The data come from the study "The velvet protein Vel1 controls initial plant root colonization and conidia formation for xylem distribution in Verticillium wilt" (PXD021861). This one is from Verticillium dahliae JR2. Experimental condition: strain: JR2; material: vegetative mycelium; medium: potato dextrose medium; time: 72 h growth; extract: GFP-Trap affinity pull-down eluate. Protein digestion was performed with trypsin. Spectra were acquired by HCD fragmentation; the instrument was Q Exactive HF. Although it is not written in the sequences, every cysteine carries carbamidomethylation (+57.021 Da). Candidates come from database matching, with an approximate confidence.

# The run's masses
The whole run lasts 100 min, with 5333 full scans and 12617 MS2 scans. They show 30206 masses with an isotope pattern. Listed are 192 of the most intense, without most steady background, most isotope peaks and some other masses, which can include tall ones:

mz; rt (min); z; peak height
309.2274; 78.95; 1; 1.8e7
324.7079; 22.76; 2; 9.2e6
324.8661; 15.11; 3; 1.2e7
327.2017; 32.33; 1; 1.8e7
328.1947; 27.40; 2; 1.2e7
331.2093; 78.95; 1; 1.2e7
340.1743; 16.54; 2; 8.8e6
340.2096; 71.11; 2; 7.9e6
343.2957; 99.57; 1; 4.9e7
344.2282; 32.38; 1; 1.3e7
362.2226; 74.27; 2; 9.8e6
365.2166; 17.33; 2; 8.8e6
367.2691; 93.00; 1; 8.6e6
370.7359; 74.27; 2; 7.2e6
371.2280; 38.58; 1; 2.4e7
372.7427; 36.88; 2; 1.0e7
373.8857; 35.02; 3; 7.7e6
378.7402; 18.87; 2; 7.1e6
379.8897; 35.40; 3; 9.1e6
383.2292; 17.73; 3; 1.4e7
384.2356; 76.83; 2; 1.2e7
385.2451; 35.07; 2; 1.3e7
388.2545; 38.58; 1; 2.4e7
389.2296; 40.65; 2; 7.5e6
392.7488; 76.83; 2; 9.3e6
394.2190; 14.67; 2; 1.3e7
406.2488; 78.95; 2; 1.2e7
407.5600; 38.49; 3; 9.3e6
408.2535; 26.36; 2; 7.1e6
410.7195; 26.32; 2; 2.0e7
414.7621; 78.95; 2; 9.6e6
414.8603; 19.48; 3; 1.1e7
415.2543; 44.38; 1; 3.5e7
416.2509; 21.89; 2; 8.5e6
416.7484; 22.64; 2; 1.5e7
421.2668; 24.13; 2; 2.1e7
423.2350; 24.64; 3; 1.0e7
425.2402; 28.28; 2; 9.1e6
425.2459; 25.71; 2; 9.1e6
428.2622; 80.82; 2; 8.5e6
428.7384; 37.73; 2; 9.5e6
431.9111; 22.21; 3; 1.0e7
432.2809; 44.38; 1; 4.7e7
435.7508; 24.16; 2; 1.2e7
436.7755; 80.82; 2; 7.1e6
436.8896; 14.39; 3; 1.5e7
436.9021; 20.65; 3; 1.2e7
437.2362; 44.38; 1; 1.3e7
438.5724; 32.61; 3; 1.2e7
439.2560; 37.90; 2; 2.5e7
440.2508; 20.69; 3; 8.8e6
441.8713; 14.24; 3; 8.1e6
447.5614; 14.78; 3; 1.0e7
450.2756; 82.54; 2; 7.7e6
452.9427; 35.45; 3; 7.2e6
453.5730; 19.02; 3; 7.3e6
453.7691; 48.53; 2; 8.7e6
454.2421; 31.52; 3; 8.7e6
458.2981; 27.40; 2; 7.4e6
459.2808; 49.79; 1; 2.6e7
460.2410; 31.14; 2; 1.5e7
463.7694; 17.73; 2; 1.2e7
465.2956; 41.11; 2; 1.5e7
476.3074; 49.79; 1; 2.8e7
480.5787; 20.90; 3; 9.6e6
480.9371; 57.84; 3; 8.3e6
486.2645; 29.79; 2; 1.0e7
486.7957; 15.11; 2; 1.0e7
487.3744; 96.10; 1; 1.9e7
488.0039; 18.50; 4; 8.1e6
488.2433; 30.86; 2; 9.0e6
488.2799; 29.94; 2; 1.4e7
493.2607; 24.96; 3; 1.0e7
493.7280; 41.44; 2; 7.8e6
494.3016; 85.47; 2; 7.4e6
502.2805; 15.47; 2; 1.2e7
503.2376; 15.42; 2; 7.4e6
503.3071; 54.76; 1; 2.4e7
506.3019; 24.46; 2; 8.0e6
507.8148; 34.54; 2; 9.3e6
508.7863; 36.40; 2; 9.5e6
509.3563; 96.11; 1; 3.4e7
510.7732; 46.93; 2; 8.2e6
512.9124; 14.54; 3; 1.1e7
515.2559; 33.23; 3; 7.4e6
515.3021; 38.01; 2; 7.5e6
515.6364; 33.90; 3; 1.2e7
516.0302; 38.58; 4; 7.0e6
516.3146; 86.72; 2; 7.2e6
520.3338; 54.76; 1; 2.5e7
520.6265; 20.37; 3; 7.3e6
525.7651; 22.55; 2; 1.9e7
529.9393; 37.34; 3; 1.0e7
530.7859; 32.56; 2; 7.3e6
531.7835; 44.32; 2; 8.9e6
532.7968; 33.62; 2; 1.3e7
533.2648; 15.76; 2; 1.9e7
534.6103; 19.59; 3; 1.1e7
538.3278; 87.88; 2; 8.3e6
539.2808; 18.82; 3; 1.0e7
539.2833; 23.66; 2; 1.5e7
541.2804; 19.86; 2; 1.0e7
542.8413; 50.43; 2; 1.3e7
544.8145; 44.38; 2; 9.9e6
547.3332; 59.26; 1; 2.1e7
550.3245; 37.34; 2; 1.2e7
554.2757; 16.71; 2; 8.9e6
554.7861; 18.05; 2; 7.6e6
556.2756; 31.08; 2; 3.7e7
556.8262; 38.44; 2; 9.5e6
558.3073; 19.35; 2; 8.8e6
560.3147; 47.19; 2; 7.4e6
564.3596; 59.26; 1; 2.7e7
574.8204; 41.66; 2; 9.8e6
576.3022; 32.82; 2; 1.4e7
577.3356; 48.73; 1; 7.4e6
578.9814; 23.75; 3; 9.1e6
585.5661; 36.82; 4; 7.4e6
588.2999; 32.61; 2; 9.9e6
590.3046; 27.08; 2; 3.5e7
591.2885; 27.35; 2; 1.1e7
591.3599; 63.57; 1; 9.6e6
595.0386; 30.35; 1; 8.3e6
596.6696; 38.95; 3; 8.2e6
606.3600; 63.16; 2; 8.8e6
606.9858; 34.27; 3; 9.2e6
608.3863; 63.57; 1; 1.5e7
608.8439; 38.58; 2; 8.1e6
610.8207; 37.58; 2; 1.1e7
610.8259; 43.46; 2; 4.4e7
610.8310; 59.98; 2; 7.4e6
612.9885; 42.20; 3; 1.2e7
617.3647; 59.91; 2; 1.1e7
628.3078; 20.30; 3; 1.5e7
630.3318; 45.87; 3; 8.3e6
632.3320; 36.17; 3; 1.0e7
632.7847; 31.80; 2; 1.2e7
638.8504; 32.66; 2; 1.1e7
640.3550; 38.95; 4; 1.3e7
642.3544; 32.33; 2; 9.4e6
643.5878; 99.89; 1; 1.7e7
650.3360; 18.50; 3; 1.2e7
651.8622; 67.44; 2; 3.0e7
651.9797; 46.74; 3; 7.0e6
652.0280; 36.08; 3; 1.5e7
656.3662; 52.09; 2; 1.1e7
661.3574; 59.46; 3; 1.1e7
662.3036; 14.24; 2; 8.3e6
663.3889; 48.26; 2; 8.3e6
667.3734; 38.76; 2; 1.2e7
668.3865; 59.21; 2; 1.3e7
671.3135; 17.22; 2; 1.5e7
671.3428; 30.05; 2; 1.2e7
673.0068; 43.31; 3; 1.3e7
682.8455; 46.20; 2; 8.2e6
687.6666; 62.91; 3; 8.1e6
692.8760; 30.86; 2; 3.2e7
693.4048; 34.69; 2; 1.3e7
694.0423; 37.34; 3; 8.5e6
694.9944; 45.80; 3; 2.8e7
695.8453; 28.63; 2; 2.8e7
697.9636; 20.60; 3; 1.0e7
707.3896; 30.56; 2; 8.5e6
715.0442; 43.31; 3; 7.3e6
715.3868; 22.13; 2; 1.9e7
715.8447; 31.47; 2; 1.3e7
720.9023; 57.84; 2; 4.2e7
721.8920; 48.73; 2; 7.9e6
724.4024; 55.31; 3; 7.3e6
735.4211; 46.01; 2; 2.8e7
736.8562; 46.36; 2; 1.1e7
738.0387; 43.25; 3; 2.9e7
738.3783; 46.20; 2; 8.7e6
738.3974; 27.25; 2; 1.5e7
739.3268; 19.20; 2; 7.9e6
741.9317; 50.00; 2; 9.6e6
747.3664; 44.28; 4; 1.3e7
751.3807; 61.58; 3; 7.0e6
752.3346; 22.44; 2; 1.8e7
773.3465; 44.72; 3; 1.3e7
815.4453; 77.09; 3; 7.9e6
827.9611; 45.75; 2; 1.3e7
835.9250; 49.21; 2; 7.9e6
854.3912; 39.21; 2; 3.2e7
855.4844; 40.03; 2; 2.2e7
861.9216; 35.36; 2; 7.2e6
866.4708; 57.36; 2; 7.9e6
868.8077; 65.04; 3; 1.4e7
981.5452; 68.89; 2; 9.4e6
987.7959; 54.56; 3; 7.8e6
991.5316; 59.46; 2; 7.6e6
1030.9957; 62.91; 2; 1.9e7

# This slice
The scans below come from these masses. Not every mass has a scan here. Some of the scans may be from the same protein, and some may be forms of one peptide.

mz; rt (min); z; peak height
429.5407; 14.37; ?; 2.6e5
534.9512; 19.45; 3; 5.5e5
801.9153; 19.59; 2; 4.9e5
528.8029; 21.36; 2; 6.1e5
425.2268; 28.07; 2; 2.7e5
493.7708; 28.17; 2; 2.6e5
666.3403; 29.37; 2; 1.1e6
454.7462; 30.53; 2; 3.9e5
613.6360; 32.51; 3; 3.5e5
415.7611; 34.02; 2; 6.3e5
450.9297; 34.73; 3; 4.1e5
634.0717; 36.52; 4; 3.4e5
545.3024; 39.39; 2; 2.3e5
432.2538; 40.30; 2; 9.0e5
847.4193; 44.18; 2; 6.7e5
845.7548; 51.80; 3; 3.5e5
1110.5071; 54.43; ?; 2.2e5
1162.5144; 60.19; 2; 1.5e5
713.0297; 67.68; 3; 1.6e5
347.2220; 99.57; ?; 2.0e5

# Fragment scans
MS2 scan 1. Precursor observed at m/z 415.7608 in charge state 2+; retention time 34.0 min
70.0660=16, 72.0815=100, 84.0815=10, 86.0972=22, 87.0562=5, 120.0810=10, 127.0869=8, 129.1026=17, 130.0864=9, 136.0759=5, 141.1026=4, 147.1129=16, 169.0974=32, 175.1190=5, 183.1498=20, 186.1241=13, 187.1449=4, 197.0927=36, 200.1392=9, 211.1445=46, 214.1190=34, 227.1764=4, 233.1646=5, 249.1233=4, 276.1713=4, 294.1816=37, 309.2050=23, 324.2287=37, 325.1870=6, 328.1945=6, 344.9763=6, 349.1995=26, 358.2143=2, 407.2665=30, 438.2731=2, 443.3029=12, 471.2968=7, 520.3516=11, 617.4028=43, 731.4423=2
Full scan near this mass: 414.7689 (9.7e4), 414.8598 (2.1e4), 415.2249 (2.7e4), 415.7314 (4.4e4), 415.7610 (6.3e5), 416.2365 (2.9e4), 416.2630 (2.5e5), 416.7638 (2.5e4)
Putative IDs:
- VNPLLFK, probability 99%
Source protein: Glutathione S-transferase domain-containing protein (BJF96_g9365, A0AA44WDA9)
Fragment assignments:
- y1, 147.1129
- y2, 294.1816
- y3, 407.2665
- y4, 520.3516
- y5, 617.4028
- y5++, 309.2050
- y6, 731.4423
- b2, 214.1190
- y1-H2O, 129.1026
- y1-NH3, 130.0864
- y2-H2O, 276.1713
- b2-NH3, 197.0927
- a2, 186.1241
- int(PL-CO), 183.1498
- int(PL), 211.1445
- int(LL), 227.1764
- int(PLL), 324.2287
- int(NPL), 325.1870
- int(NPLL), 438.2731
- int(PLLF), 471.2968
- Imm-P, 70.0660
- Imm-V, 72.0815
- Imm-K-NH3, 84.0815
- Imm-L/I, 86.0972
- Imm-N, 87.0562
- Imm-F, 120.0810

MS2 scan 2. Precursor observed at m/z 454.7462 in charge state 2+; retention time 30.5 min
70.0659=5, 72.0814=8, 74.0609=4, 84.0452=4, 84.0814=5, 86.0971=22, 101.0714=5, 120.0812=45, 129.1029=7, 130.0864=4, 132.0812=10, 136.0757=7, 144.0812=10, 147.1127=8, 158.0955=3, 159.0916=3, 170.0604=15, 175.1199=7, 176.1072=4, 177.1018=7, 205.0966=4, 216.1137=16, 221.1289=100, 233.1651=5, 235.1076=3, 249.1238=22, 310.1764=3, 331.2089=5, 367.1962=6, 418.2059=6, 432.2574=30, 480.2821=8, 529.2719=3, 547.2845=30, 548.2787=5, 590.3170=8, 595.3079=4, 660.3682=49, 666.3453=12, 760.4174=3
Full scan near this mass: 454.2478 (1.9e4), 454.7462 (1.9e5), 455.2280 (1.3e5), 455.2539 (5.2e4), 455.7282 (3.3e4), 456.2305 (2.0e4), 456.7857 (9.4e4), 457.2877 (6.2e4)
Putative IDs:
- TFLDTVGR, probability 99%
Source protein: Dolichyl-diphosphooligosaccharide--protein glycosyltransferase subunit 1 (BJF96_g1962, A0A2J8E4Q9)
Fragment assignments:
- y1, 175.1199
- y3, 331.2089
- y4, 432.2574
- y5, 547.2845
- y6, 660.3682
- b2, 249.1238
- y5-H2O, 529.2719
- a1, 74.0609
- a2, 221.1289
- Imm-V, 72.0814
- Imm-L/I, 86.0971
- Imm-F, 120.0812

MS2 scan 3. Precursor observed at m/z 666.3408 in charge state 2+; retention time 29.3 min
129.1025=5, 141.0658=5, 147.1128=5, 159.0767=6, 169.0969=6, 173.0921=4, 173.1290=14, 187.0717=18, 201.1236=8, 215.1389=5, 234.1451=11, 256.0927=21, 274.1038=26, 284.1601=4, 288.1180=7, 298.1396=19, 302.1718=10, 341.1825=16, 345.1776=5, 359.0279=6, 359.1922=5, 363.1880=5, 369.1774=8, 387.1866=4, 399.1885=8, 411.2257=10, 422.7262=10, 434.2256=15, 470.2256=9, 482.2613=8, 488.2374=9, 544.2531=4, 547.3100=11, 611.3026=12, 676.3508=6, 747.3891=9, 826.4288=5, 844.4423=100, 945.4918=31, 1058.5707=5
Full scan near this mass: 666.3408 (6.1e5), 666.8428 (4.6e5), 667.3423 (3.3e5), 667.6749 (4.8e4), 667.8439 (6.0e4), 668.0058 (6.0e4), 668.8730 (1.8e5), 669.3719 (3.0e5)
Putative IDs:
- ADSLTPAELAESK, probability 99%
Source protein: Uncharacterized protein (BJF96_g6280, A0A2J8FBI7)
Fragment assignments:
- y1, 147.1128
- y2, 234.1451
- y3, 363.1880
- y4, 434.2256
- y5, 547.3100
- y6, 676.3508
- y7, 747.3891
- y8, 844.4423
- y8++, 422.7262
- y9, 945.4918
- y10, 1058.5707
- b2, 187.0717
- b3, 274.1038
- b4, 387.1866
- b5, 488.2374
- y1-H2O, 129.1025
- y3-H2O, 345.1776
- y8-H2O, 826.4288
- b3-H2O, 256.0927
- b4-H2O, 369.1774
- b5-H2O, 470.2256
- a2, 159.0767
- a4, 359.1922
- int(PA), 169.0969
- int(SL-CO), 173.1290
- int(SL), 201.1236
- int(LT), 215.1389
- int(SLT-H2O), 284.1601
- int(AES), 288.1180
- int(PAE), 298.1396
- int(SLT), 302.1718
- int(TPAE), 399.1885
- int(PAEL), 411.2257
- int(PAELA), 482.2613
- int(PAELAE), 611.3026

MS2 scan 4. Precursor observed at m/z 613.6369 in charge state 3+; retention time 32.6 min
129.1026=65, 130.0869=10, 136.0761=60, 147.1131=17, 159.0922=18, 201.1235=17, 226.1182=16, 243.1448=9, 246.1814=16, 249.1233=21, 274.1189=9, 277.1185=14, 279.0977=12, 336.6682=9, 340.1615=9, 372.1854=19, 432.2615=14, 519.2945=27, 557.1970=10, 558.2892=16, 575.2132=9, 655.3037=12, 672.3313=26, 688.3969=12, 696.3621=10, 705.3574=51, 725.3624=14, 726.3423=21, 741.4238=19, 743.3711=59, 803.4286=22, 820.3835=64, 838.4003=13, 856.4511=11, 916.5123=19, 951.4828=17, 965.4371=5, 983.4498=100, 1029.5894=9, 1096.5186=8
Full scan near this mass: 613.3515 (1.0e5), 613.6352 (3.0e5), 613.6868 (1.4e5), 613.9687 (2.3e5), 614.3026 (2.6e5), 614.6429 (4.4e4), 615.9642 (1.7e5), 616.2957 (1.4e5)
Putative IDs:
- NKESVNAIYDGESWVK, probability 99%
Source protein: Glutathione S-transferase domain-containing protein (BJF96_g9365, A0AA44WDA9)
Fragment assignments:
- y1, 147.1131
- y2, 246.1814
- y3, 432.2615
- y4, 519.2945
- y6, 705.3574
- y7, 820.3835
- y8, 983.4498
- y9, 1096.5186
- b2, 243.1448
- b3, 372.1854
- b5, 558.2892
- b6, 672.3313
- b6++, 336.6682
- b7, 743.3711
- b8, 856.4511
- y1-H2O, 129.1026
- y1-NH3, 130.0869
- y8-H2O, 965.4371
- b2-NH3, 226.1182
- b6-NH3, 655.3037
- b7-H2O, 725.3624
- b7-NH3, 726.3423
- int(SW), 274.1189
- int(YD), 279.0977
- Imm-Y, 136.0761
- Imm-W, 159.0922

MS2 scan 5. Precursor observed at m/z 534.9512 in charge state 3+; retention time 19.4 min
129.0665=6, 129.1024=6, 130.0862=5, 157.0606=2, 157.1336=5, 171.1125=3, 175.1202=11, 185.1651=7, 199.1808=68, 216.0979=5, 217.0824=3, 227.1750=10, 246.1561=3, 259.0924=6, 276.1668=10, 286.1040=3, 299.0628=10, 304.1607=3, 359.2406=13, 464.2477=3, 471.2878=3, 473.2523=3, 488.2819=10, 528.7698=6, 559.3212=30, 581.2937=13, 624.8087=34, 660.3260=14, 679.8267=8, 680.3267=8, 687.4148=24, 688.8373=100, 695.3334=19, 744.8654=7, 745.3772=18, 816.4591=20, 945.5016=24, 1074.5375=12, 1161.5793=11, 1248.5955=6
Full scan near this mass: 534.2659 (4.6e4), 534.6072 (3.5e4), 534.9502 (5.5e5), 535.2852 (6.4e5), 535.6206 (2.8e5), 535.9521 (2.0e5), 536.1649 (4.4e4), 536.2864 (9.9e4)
Putative IDs:
- IIGASSEEEKAELAR, probability 99%
Source protein: Glutathione S-transferase domain-containing protein (BJF96_g9365, A0AA44WDA9)
Fragment assignments:
- y1, 175.1202
- y2, 246.1561
- y3, 359.2406
- y4, 488.2819
- y5, 559.3212
- y6, 687.4148
- y7, 816.4591
- y8, 945.5016
- y8++, 473.2523
- y9, 1074.5375
- y10, 1161.5793
- y10++, 581.2937
- y11, 1248.5955
- y11++, 624.8087
- y12++, 660.3260
- y13++, 688.8373
- y14++, 745.3772
- b2, 227.1750
- y8-H2O++, 464.2477
- y9-H2O++, 528.7698
- y13-H2O++, 679.8267
- y13-NH3++, 680.3267
- a2, 199.1808
- int(GA), 129.0665
- int(IG), 171.1125
- int(GAS), 216.0979
- int(SE), 217.0824
- int(EE), 259.0924

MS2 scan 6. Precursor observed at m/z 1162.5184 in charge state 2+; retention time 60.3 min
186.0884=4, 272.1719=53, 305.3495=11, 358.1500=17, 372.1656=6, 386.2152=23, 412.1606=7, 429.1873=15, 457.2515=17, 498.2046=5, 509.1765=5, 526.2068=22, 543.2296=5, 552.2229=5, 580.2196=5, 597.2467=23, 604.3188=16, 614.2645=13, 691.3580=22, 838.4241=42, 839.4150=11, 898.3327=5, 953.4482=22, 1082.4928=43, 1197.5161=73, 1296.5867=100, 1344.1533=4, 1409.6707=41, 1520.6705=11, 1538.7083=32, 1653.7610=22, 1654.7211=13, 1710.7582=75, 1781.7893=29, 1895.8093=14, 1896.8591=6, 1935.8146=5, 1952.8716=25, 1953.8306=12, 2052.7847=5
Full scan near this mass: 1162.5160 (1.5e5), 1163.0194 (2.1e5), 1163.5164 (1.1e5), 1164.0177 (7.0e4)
Putative IDs:
- ANWGNAGDEIVDEDFSFANPR, probability 99%
Source protein: Hyaluronan/mRNA-binding protein domain-containing protein (BJF96_g7275, A0AA44WDG0)
Fragment assignments:
- y2, 272.1719
- y3, 386.2152
- y4, 457.2515
- y5, 604.3188
- y6, 691.3580
- y7, 838.4241
- y8, 953.4482
- y9, 1082.4928
- y10, 1197.5161
- y11, 1296.5867
- y12, 1409.6707
- y13, 1538.7083
- y14, 1653.7610
- y15, 1710.7582
- y16, 1781.7893
- y18, 1952.8716
- b2, 186.0884
- b3, 372.1656
- b4, 429.1873
- b5, 543.2296
- b6, 614.2645
- y18-NH3, 1935.8146
- b4-NH3, 412.1606
- b5-NH3, 526.2068
- b6-NH3, 597.2467
- b9-NH3, 898.3327
- int(NWG), 358.1500

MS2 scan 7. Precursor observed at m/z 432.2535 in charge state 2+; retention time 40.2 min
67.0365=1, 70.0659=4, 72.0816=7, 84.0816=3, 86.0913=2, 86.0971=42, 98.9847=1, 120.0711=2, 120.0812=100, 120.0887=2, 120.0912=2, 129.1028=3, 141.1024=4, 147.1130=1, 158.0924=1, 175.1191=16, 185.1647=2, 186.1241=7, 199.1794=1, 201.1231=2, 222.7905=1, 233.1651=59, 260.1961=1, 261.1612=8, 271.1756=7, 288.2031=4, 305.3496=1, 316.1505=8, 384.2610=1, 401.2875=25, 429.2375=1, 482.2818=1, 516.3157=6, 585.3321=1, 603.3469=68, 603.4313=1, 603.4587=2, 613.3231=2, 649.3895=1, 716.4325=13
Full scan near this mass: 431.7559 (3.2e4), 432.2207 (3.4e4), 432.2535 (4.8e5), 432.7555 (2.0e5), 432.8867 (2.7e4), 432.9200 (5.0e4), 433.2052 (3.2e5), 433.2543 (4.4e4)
Putative IDs:
- FLSDIIR, probability 99%
Source protein: arginine--tRNA ligase (BJF96_g3252, A0AA45ANG8)
Fragment assignments:
- y1, 175.1191
- y2, 288.2031
- y3, 401.2875
- y4, 516.3157
- y5, 603.3469
- y6, 716.4325
- b2, 261.1612
- y1-NH3, 158.0924
- y2-NH3, 271.1756
- y3-NH3, 384.2610
- y5-H2O, 585.3321
- a2, 233.1651
- int(LS), 201.1231
- int(LSD), 316.1505
- int(LSDI), 429.2375
- Imm-L/I, 86.0971
- Imm-F, 120.0812

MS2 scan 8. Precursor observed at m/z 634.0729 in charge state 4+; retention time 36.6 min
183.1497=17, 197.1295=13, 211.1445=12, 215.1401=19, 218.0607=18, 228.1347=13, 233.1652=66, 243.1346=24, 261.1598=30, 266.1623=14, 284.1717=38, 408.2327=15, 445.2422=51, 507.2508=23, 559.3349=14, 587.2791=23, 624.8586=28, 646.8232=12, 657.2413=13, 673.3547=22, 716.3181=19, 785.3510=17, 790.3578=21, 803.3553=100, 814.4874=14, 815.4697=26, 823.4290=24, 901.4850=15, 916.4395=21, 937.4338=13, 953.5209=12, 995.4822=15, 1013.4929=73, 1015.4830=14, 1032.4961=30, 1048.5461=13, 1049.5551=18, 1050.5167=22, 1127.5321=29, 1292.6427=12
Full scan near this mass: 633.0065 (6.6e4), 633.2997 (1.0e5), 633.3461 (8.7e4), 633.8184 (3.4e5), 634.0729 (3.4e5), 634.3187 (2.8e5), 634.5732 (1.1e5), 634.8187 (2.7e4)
Putative IDs:
- IFTEKDSTQIEINPLSETSDHK picked at isotope +1, probability 90%
Source protein: Succinate--CoA ligase [ADP-forming] subunit beta, mitochondrial (VDGE_07511, A0A444RKR8)
Fragment assignments:
- y2, 284.1717
- y5, 587.2791
- y6, 716.3181
- y7, 803.3553
- y8, 916.4395
- y9, 1013.4929
- y9++, 507.2508
- y10, 1127.5321
- b2, 261.1598
- b9, 1050.5167
- b11, 1292.6427
- b11++, 646.8232
- y2-H2O, 266.1623
- y7-H2O, 785.3510
- y9-H2O, 995.4822
- b9-H2O, 1032.4961
- a2, 233.1652
- int(PL-CO), 183.1497
- int(PL), 211.1445
- int(IE-CO), 215.1401
- int(IN), 228.1347
- int(IE), 243.1346

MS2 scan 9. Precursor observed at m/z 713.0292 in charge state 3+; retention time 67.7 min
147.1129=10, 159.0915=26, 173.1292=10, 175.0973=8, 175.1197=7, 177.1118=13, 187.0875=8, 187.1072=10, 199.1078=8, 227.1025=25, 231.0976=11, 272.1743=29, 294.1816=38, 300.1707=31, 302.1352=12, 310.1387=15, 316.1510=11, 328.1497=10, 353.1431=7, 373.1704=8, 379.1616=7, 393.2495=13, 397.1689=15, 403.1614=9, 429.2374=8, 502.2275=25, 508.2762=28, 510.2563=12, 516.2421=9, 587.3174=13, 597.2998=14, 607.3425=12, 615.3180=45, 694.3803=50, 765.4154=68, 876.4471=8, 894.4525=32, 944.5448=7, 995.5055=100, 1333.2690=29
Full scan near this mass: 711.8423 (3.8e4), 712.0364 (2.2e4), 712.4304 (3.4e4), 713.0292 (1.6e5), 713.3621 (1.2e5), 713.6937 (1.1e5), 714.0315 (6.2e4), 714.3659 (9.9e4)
Putative IDs:
- IWTDVPETSITEASVDVFK, probability 99%
Source protein: Dolichyl-diphosphooligosaccharide--protein glycosyltransferase subunit 1 (BJF96_g1962, A0A2J8E4Q9)
Fragment assignments:
- y1, 147.1129
- y2, 294.1816
- y3, 393.2495
- y4, 508.2762
- y5, 607.3425
- y6, 694.3803
- y7, 765.4154
- y8, 894.4525
- y9, 995.5055
- b2, 300.1707
- b4, 516.2421
- b5, 615.3180
- y8-H2O, 876.4471
- b5-H2O, 597.2998
- a2, 272.1743
- a5, 587.3174
- int(SV), 187.1072
- int(PE-CO), 199.1078
- int(PE), 227.1025
- int(ET), 231.0976
- int(TEA), 302.1352
- int(PET-H2O), 310.1387
- int(TDV), 316.1510
- int(PET), 328.1497
- int(ASVD), 373.1704
- int(WTD), 403.1614
- int(WTDV), 502.2275
- Imm-W, 159.0915

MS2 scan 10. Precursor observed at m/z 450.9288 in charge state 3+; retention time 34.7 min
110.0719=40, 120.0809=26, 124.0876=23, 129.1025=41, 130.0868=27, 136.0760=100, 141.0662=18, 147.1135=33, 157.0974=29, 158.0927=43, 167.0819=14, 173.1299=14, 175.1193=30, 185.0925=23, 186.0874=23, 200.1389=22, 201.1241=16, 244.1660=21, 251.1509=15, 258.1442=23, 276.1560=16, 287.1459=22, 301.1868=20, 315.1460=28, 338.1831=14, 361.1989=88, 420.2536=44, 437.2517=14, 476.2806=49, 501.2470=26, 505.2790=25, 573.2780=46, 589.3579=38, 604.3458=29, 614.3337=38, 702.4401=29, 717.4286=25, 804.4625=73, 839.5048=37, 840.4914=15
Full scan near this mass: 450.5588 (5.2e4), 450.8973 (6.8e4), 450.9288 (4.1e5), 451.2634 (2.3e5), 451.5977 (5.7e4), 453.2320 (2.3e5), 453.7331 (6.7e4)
Putative IDs:
- NANLVHIISLEK, probability 99%
Source protein: Dolichyl-diphosphooligosaccharide--protein glycosyltransferase subunit 1 (BJF96_g1962, A0A2J8E4Q9)
Fragment assignments:
- y1, 147.1135
- y2, 276.1560
- y5, 589.3579
- y6, 702.4401
- y7, 839.5048
- y7++, 420.2536
- b2, 186.0874
- y1-H2O, 129.1025
- y1-NH3, 130.0868
- y2-H2O, 258.1442
- a2, 158.0927
- Imm-H, 110.0719

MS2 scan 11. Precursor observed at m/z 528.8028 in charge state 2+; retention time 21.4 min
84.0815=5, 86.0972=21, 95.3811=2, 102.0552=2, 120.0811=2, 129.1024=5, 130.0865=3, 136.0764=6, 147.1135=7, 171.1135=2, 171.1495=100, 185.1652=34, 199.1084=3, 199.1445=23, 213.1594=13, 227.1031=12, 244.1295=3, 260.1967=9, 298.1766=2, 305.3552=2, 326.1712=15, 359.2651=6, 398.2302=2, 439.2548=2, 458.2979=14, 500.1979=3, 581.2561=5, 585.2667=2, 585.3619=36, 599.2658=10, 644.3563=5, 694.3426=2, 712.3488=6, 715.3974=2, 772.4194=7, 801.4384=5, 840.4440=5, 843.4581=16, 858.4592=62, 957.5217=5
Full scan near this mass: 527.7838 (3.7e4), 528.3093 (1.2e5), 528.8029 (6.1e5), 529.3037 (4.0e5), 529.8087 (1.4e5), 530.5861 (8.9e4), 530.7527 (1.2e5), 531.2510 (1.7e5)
Putative IDs:
- VVGSEPEVLK, probability 99%
Source protein: arginine--tRNA ligase (BJF96_g3252, A0AA45ANG8)
Fragment assignments:
- y1, 147.1135
- y2, 260.1967
- y3, 359.2651
- y5, 585.3619
- y7, 801.4384
- y8, 858.4592
- y9, 957.5217
- b2, 199.1445
- y1-H2O, 129.1024
- y1-NH3, 130.0865
- y8-H2O, 840.4440
- a2, 171.1495
- int(VL-CO), 185.1652
- int(EP-CO), 199.1084
- int(VL), 213.1594
- int(EP), 227.1031
- int(VGS), 244.1295
- int(PEV), 326.1712
- int(PEVL), 439.2548
- Imm-K-NH3, 84.0815
- Imm-L/I, 86.0972
- Imm-E, 102.0552

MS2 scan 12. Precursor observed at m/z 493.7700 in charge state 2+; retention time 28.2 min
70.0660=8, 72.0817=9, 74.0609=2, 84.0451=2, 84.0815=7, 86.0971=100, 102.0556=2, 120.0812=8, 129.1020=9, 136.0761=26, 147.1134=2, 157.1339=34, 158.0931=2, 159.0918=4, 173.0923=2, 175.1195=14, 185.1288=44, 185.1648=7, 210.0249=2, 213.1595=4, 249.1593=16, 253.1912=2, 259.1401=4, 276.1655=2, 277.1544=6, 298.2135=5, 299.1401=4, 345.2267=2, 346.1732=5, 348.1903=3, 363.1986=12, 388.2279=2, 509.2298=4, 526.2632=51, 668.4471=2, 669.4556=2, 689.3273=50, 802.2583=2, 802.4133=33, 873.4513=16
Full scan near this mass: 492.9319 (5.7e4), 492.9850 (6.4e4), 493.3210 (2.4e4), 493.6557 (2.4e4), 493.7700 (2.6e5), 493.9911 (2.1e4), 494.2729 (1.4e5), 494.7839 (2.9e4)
Putative IDs:
- LALYYSTR, probability 99%
Source protein: arginine--tRNA ligase (BJF96_g3252, A0AA45ANG8)
Fragment assignments:
- y1, 175.1195
- y2, 276.1655
- y3, 363.1986
- y4, 526.2632
- y5, 689.3273
- y6, 802.4133
- y7, 873.4513
- b2, 185.1288
- b3, 298.2135
- y1-NH3, 158.0931
- y2-NH3, 259.1401
- y3-NH3, 346.1732
- a2, 157.1339
- int(LY-CO), 249.1593
- int(LY), 277.1544
- int(ALY), 348.1903
- Imm-T, 74.0609
- Imm-L/I, 86.0971
- Imm-Y, 136.0761

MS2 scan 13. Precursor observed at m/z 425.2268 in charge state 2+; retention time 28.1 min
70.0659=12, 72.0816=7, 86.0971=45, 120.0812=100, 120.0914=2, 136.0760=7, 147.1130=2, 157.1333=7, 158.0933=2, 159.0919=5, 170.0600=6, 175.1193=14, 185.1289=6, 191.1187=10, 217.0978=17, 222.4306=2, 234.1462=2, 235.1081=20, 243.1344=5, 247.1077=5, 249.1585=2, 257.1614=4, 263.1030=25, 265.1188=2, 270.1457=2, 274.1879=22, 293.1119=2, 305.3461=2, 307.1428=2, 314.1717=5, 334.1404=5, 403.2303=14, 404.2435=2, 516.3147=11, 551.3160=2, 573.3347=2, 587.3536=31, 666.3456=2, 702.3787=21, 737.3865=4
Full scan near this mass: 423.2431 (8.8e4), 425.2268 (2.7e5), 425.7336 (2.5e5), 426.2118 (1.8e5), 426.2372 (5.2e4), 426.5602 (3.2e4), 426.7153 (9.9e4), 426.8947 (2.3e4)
Putative IDs:
- FDALEVR, probability 99%
Source protein: Uncharacterized protein (BJF96_g1750, A0AA44WNY9)
Fragment assignments:
- y1, 175.1193
- y2, 274.1879
- y3, 403.2303
- y4, 516.3147
- y5, 587.3536
- y6, 702.3787
- b2, 263.1030
- b3, 334.1404
- y1-NH3, 158.0933
- y2-NH3, 257.1614
- a2, 235.1081
- int(AL-CO), 157.1333
- int(AL), 185.1289
- int(LE), 243.1344
- int(ALE), 314.1717
- Imm-V, 72.0816
- Imm-L/I, 86.0971
- Imm-F, 120.0812

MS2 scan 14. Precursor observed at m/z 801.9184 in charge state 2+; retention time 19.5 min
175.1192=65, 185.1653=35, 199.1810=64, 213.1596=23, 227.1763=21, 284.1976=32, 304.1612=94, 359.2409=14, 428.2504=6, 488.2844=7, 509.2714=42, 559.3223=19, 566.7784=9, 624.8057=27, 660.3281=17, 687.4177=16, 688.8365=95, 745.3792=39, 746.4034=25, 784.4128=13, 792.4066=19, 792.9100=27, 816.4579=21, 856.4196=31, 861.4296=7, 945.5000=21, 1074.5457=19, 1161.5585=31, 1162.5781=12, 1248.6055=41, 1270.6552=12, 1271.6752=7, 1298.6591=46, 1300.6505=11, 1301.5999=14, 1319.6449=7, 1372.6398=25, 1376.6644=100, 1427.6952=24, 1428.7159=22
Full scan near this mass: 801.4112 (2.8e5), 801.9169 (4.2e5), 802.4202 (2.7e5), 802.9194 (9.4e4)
The same neutral mass as scan 5, at another charge and at about the same time. Recurring here: that scan's y7, y8, y9, y11, y11++, y12++, y13++ and y14++.
Putative IDs:
- IIGASSEEEKAELAR, probability 99%
Source protein: Glutathione S-transferase domain-containing protein (BJF96_g9365, A0AA44WDA9)
Fragment assignments:
- y1, 175.1192
- y3, 359.2409
- y4, 488.2844
- y5, 559.3223
- y6, 687.4177
- y7, 816.4579
- y8, 945.5000
- y9, 1074.5457
- y11, 1248.6055
- y11++, 624.8057
- y12, 1319.6449
- y12++, 660.3281
- y13, 1376.6644
- y13++, 688.8365
- y14++, 745.3792
- b2, 227.1763
- b3, 284.1976
- b14, 1428.7159
- a2, 199.1810
- precursor-H2O++, 792.9100

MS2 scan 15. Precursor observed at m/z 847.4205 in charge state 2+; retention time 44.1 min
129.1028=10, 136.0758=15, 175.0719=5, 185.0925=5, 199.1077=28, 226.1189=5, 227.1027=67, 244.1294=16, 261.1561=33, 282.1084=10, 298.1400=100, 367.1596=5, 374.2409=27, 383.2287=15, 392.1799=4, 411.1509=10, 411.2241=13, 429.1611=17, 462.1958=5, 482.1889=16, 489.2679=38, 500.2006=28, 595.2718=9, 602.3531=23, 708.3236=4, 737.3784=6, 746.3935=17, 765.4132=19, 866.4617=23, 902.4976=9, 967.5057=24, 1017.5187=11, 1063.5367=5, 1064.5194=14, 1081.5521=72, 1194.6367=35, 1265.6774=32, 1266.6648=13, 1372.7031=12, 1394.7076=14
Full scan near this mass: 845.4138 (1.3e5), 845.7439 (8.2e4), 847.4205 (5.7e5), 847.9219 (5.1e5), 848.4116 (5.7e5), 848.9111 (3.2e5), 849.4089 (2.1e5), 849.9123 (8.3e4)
Putative IDs:
- DSPEAINTTYIDINK, probability 99%
Source protein: Succinate--CoA ligase [ADP-forming] subunit beta, mitochondrial (VDGE_07511, A0A444RKR8)
Fragment assignments:
- y2, 261.1561
- y3, 374.2409
- y4, 489.2679
- y5, 602.3531
- y6, 765.4132
- y7, 866.4617
- y8, 967.5057
- y9, 1081.5521
- y10, 1194.6367
- y11, 1265.6774
- y12, 1394.7076
- y13++, 746.3935
- b4, 429.1611
- b5, 500.2006
- y1-H2O, 129.1028
- y2-NH3, 244.1294
- y9-H2O, 1063.5367
- y9-NH3, 1064.5194
- y13-H2O++, 737.3784
- b3-H2O, 282.1084
- b4-H2O, 411.1509
- b5-H2O, 482.1889
- b6-H2O, 595.2718
- a2, 175.0719
- int(SP), 185.0925
- int(PE-CO), 199.1077
- int(PE), 227.1027
- int(PEA), 298.1400
- int(YID), 392.1799
- int(PEAI), 411.2241
- Imm-Y, 136.0758

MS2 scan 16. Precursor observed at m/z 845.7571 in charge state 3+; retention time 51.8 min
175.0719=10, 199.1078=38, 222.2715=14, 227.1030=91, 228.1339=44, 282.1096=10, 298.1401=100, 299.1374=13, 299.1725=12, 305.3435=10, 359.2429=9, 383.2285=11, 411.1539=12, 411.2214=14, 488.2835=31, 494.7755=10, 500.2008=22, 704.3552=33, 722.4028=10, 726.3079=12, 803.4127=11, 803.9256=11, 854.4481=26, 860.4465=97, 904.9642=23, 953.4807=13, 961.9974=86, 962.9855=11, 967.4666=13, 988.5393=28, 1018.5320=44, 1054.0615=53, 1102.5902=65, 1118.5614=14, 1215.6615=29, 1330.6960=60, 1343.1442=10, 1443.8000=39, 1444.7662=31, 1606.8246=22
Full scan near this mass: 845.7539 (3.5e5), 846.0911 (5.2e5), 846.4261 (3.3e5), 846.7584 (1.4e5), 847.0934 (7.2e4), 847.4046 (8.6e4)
Compared with scan 15, this peptide measures about 841.42 Da heavier. Recurring here: that scan's b5. Shifted by that mass: that scan's y2 to 1102.5902 (y10 here), y3 to 1215.6615 (y11 here), y4 to 1330.6960 (y12 here), y5 to 1443.8000 (y13 here), y6 to 1606.8246 (y14 here).
Putative IDs:
- DSPEAINTTYIDINKGVTDEIAR, probability 99%
Source protein: Succinate--CoA ligase [ADP-forming] subunit beta, mitochondrial (VDGE_07511, A0A444RKR8)
Fragment assignments:
- y3, 359.2429
- y4, 488.2835
- y6, 704.3552
- y7, 803.4127
- y8, 860.4465
- y9, 988.5393
- y9++, 494.7755
- y10, 1102.5902
- y11, 1215.6615
- y12, 1330.6960
- y13, 1443.8000
- y13++, 722.4028
- y14, 1606.8246
- y14++, 803.9256
- y15++, 854.4481
- y16++, 904.9642
- y17++, 961.9974
- y18++, 1018.5320
- y19++, 1054.0615
- y20++, 1118.5614
- b5, 500.2008
- y17-NH3++, 953.4807
- b3-H2O, 282.1096
- b4-H2O, 411.1539
- a2, 175.0719
- int(PE-CO), 199.1078
- int(PE), 227.1030
- int(IN), 228.1339
- int(PEA), 298.1401
- int(AIN), 299.1725
- int(PEAI), 411.2214

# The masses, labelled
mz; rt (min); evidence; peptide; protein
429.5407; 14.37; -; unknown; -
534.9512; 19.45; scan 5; IIGASSEEEKAELAR; Glutathione S-transferase domain-containing protein (A0AA44WDA9)
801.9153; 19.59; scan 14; IIGASSEEEKAELAR; Glutathione S-transferase domain-containing protein (A0AA44WDA9)
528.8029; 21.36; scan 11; VVGSEPEVLK; arginine--tRNA ligase (A0AA45ANG8)
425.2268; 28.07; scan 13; FDALEVR; Uncharacterized protein (A0AA44WNY9)
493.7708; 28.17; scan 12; LALYYSTR; arginine--tRNA ligase (A0AA45ANG8)
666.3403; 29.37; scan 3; ADSLTPAELAESK; Uncharacterized protein (A0A2J8FBI7)
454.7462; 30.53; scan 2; TFLDTVGR; Dolichyl-diphosphooligosaccharide--protein glycosyltransferase subunit 1 (A0A2J8E4Q9)
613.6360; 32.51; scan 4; NKESVNAIYDGESWVK; Glutathione S-transferase domain-containing protein (A0AA44WDA9)
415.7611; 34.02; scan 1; VNPLLFK; Glutathione S-transferase domain-containing protein (A0AA44WDA9)
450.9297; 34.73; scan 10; NANLVHIISLEK; Dolichyl-diphosphooligosaccharide--protein glycosyltransferase subunit 1 (A0A2J8E4Q9)
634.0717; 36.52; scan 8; IFTEKDSTQIEINPLSETSDHK picked at isotope +1; Succinate--CoA ligase [ADP-forming] subunit beta, mitochondrial (A0A444RKR8)
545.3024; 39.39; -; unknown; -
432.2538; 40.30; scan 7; FLSDIIR; arginine--tRNA ligase (A0AA45ANG8)
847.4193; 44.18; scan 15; DSPEAINTTYIDINK; Succinate--CoA ligase [ADP-forming] subunit beta, mitochondrial (A0A444RKR8)
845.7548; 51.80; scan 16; DSPEAINTTYIDINKGVTDEIAR; Succinate--CoA ligase [ADP-forming] subunit beta, mitochondrial (A0A444RKR8)
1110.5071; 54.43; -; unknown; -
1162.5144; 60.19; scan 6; ANWGNAGDEIVDEDFSFANPR; Hyaluronan/mRNA-binding protein domain-containing protein (A0AA44WDG0)
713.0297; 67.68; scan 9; IWTDVPETSITEASVDVFK; Dolichyl-diphosphooligosaccharide--protein glycosyltransferase subunit 1 (A0A2J8E4Q9)
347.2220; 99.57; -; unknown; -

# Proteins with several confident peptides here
- Scans 1, 4, 5 and 14: 3 peptides of Glutathione S-transferase domain-containing protein (BJF96_g9365, A0AA44WDA9). These scans cover residues 111-132 and 206-221 of its 232 residues.
- Scans 2, 9 and 10: 3 peptides of Dolichyl-diphosphooligosaccharide--protein glycosyltransferase subunit 1 (BJF96_g1962, A0A2J8E4Q9). These scans cover residues 40-51 and 400-426 of its 490 residues.
- Scans 7, 11 and 12: 3 peptides of arginine--tRNA ligase (BJF96_g3252, A0AA45ANG8). These scans cover residues 450-456, 602-611 and 614-621 of its 639 residues.
- Scans 8, 15 and 16: 3 peptides of Succinate--CoA ligase [ADP-forming] subunit beta, mitochondrial (VDGE_07511, A0A444RKR8). These scans cover residues 183-205 and 231-252 of its 449 residues.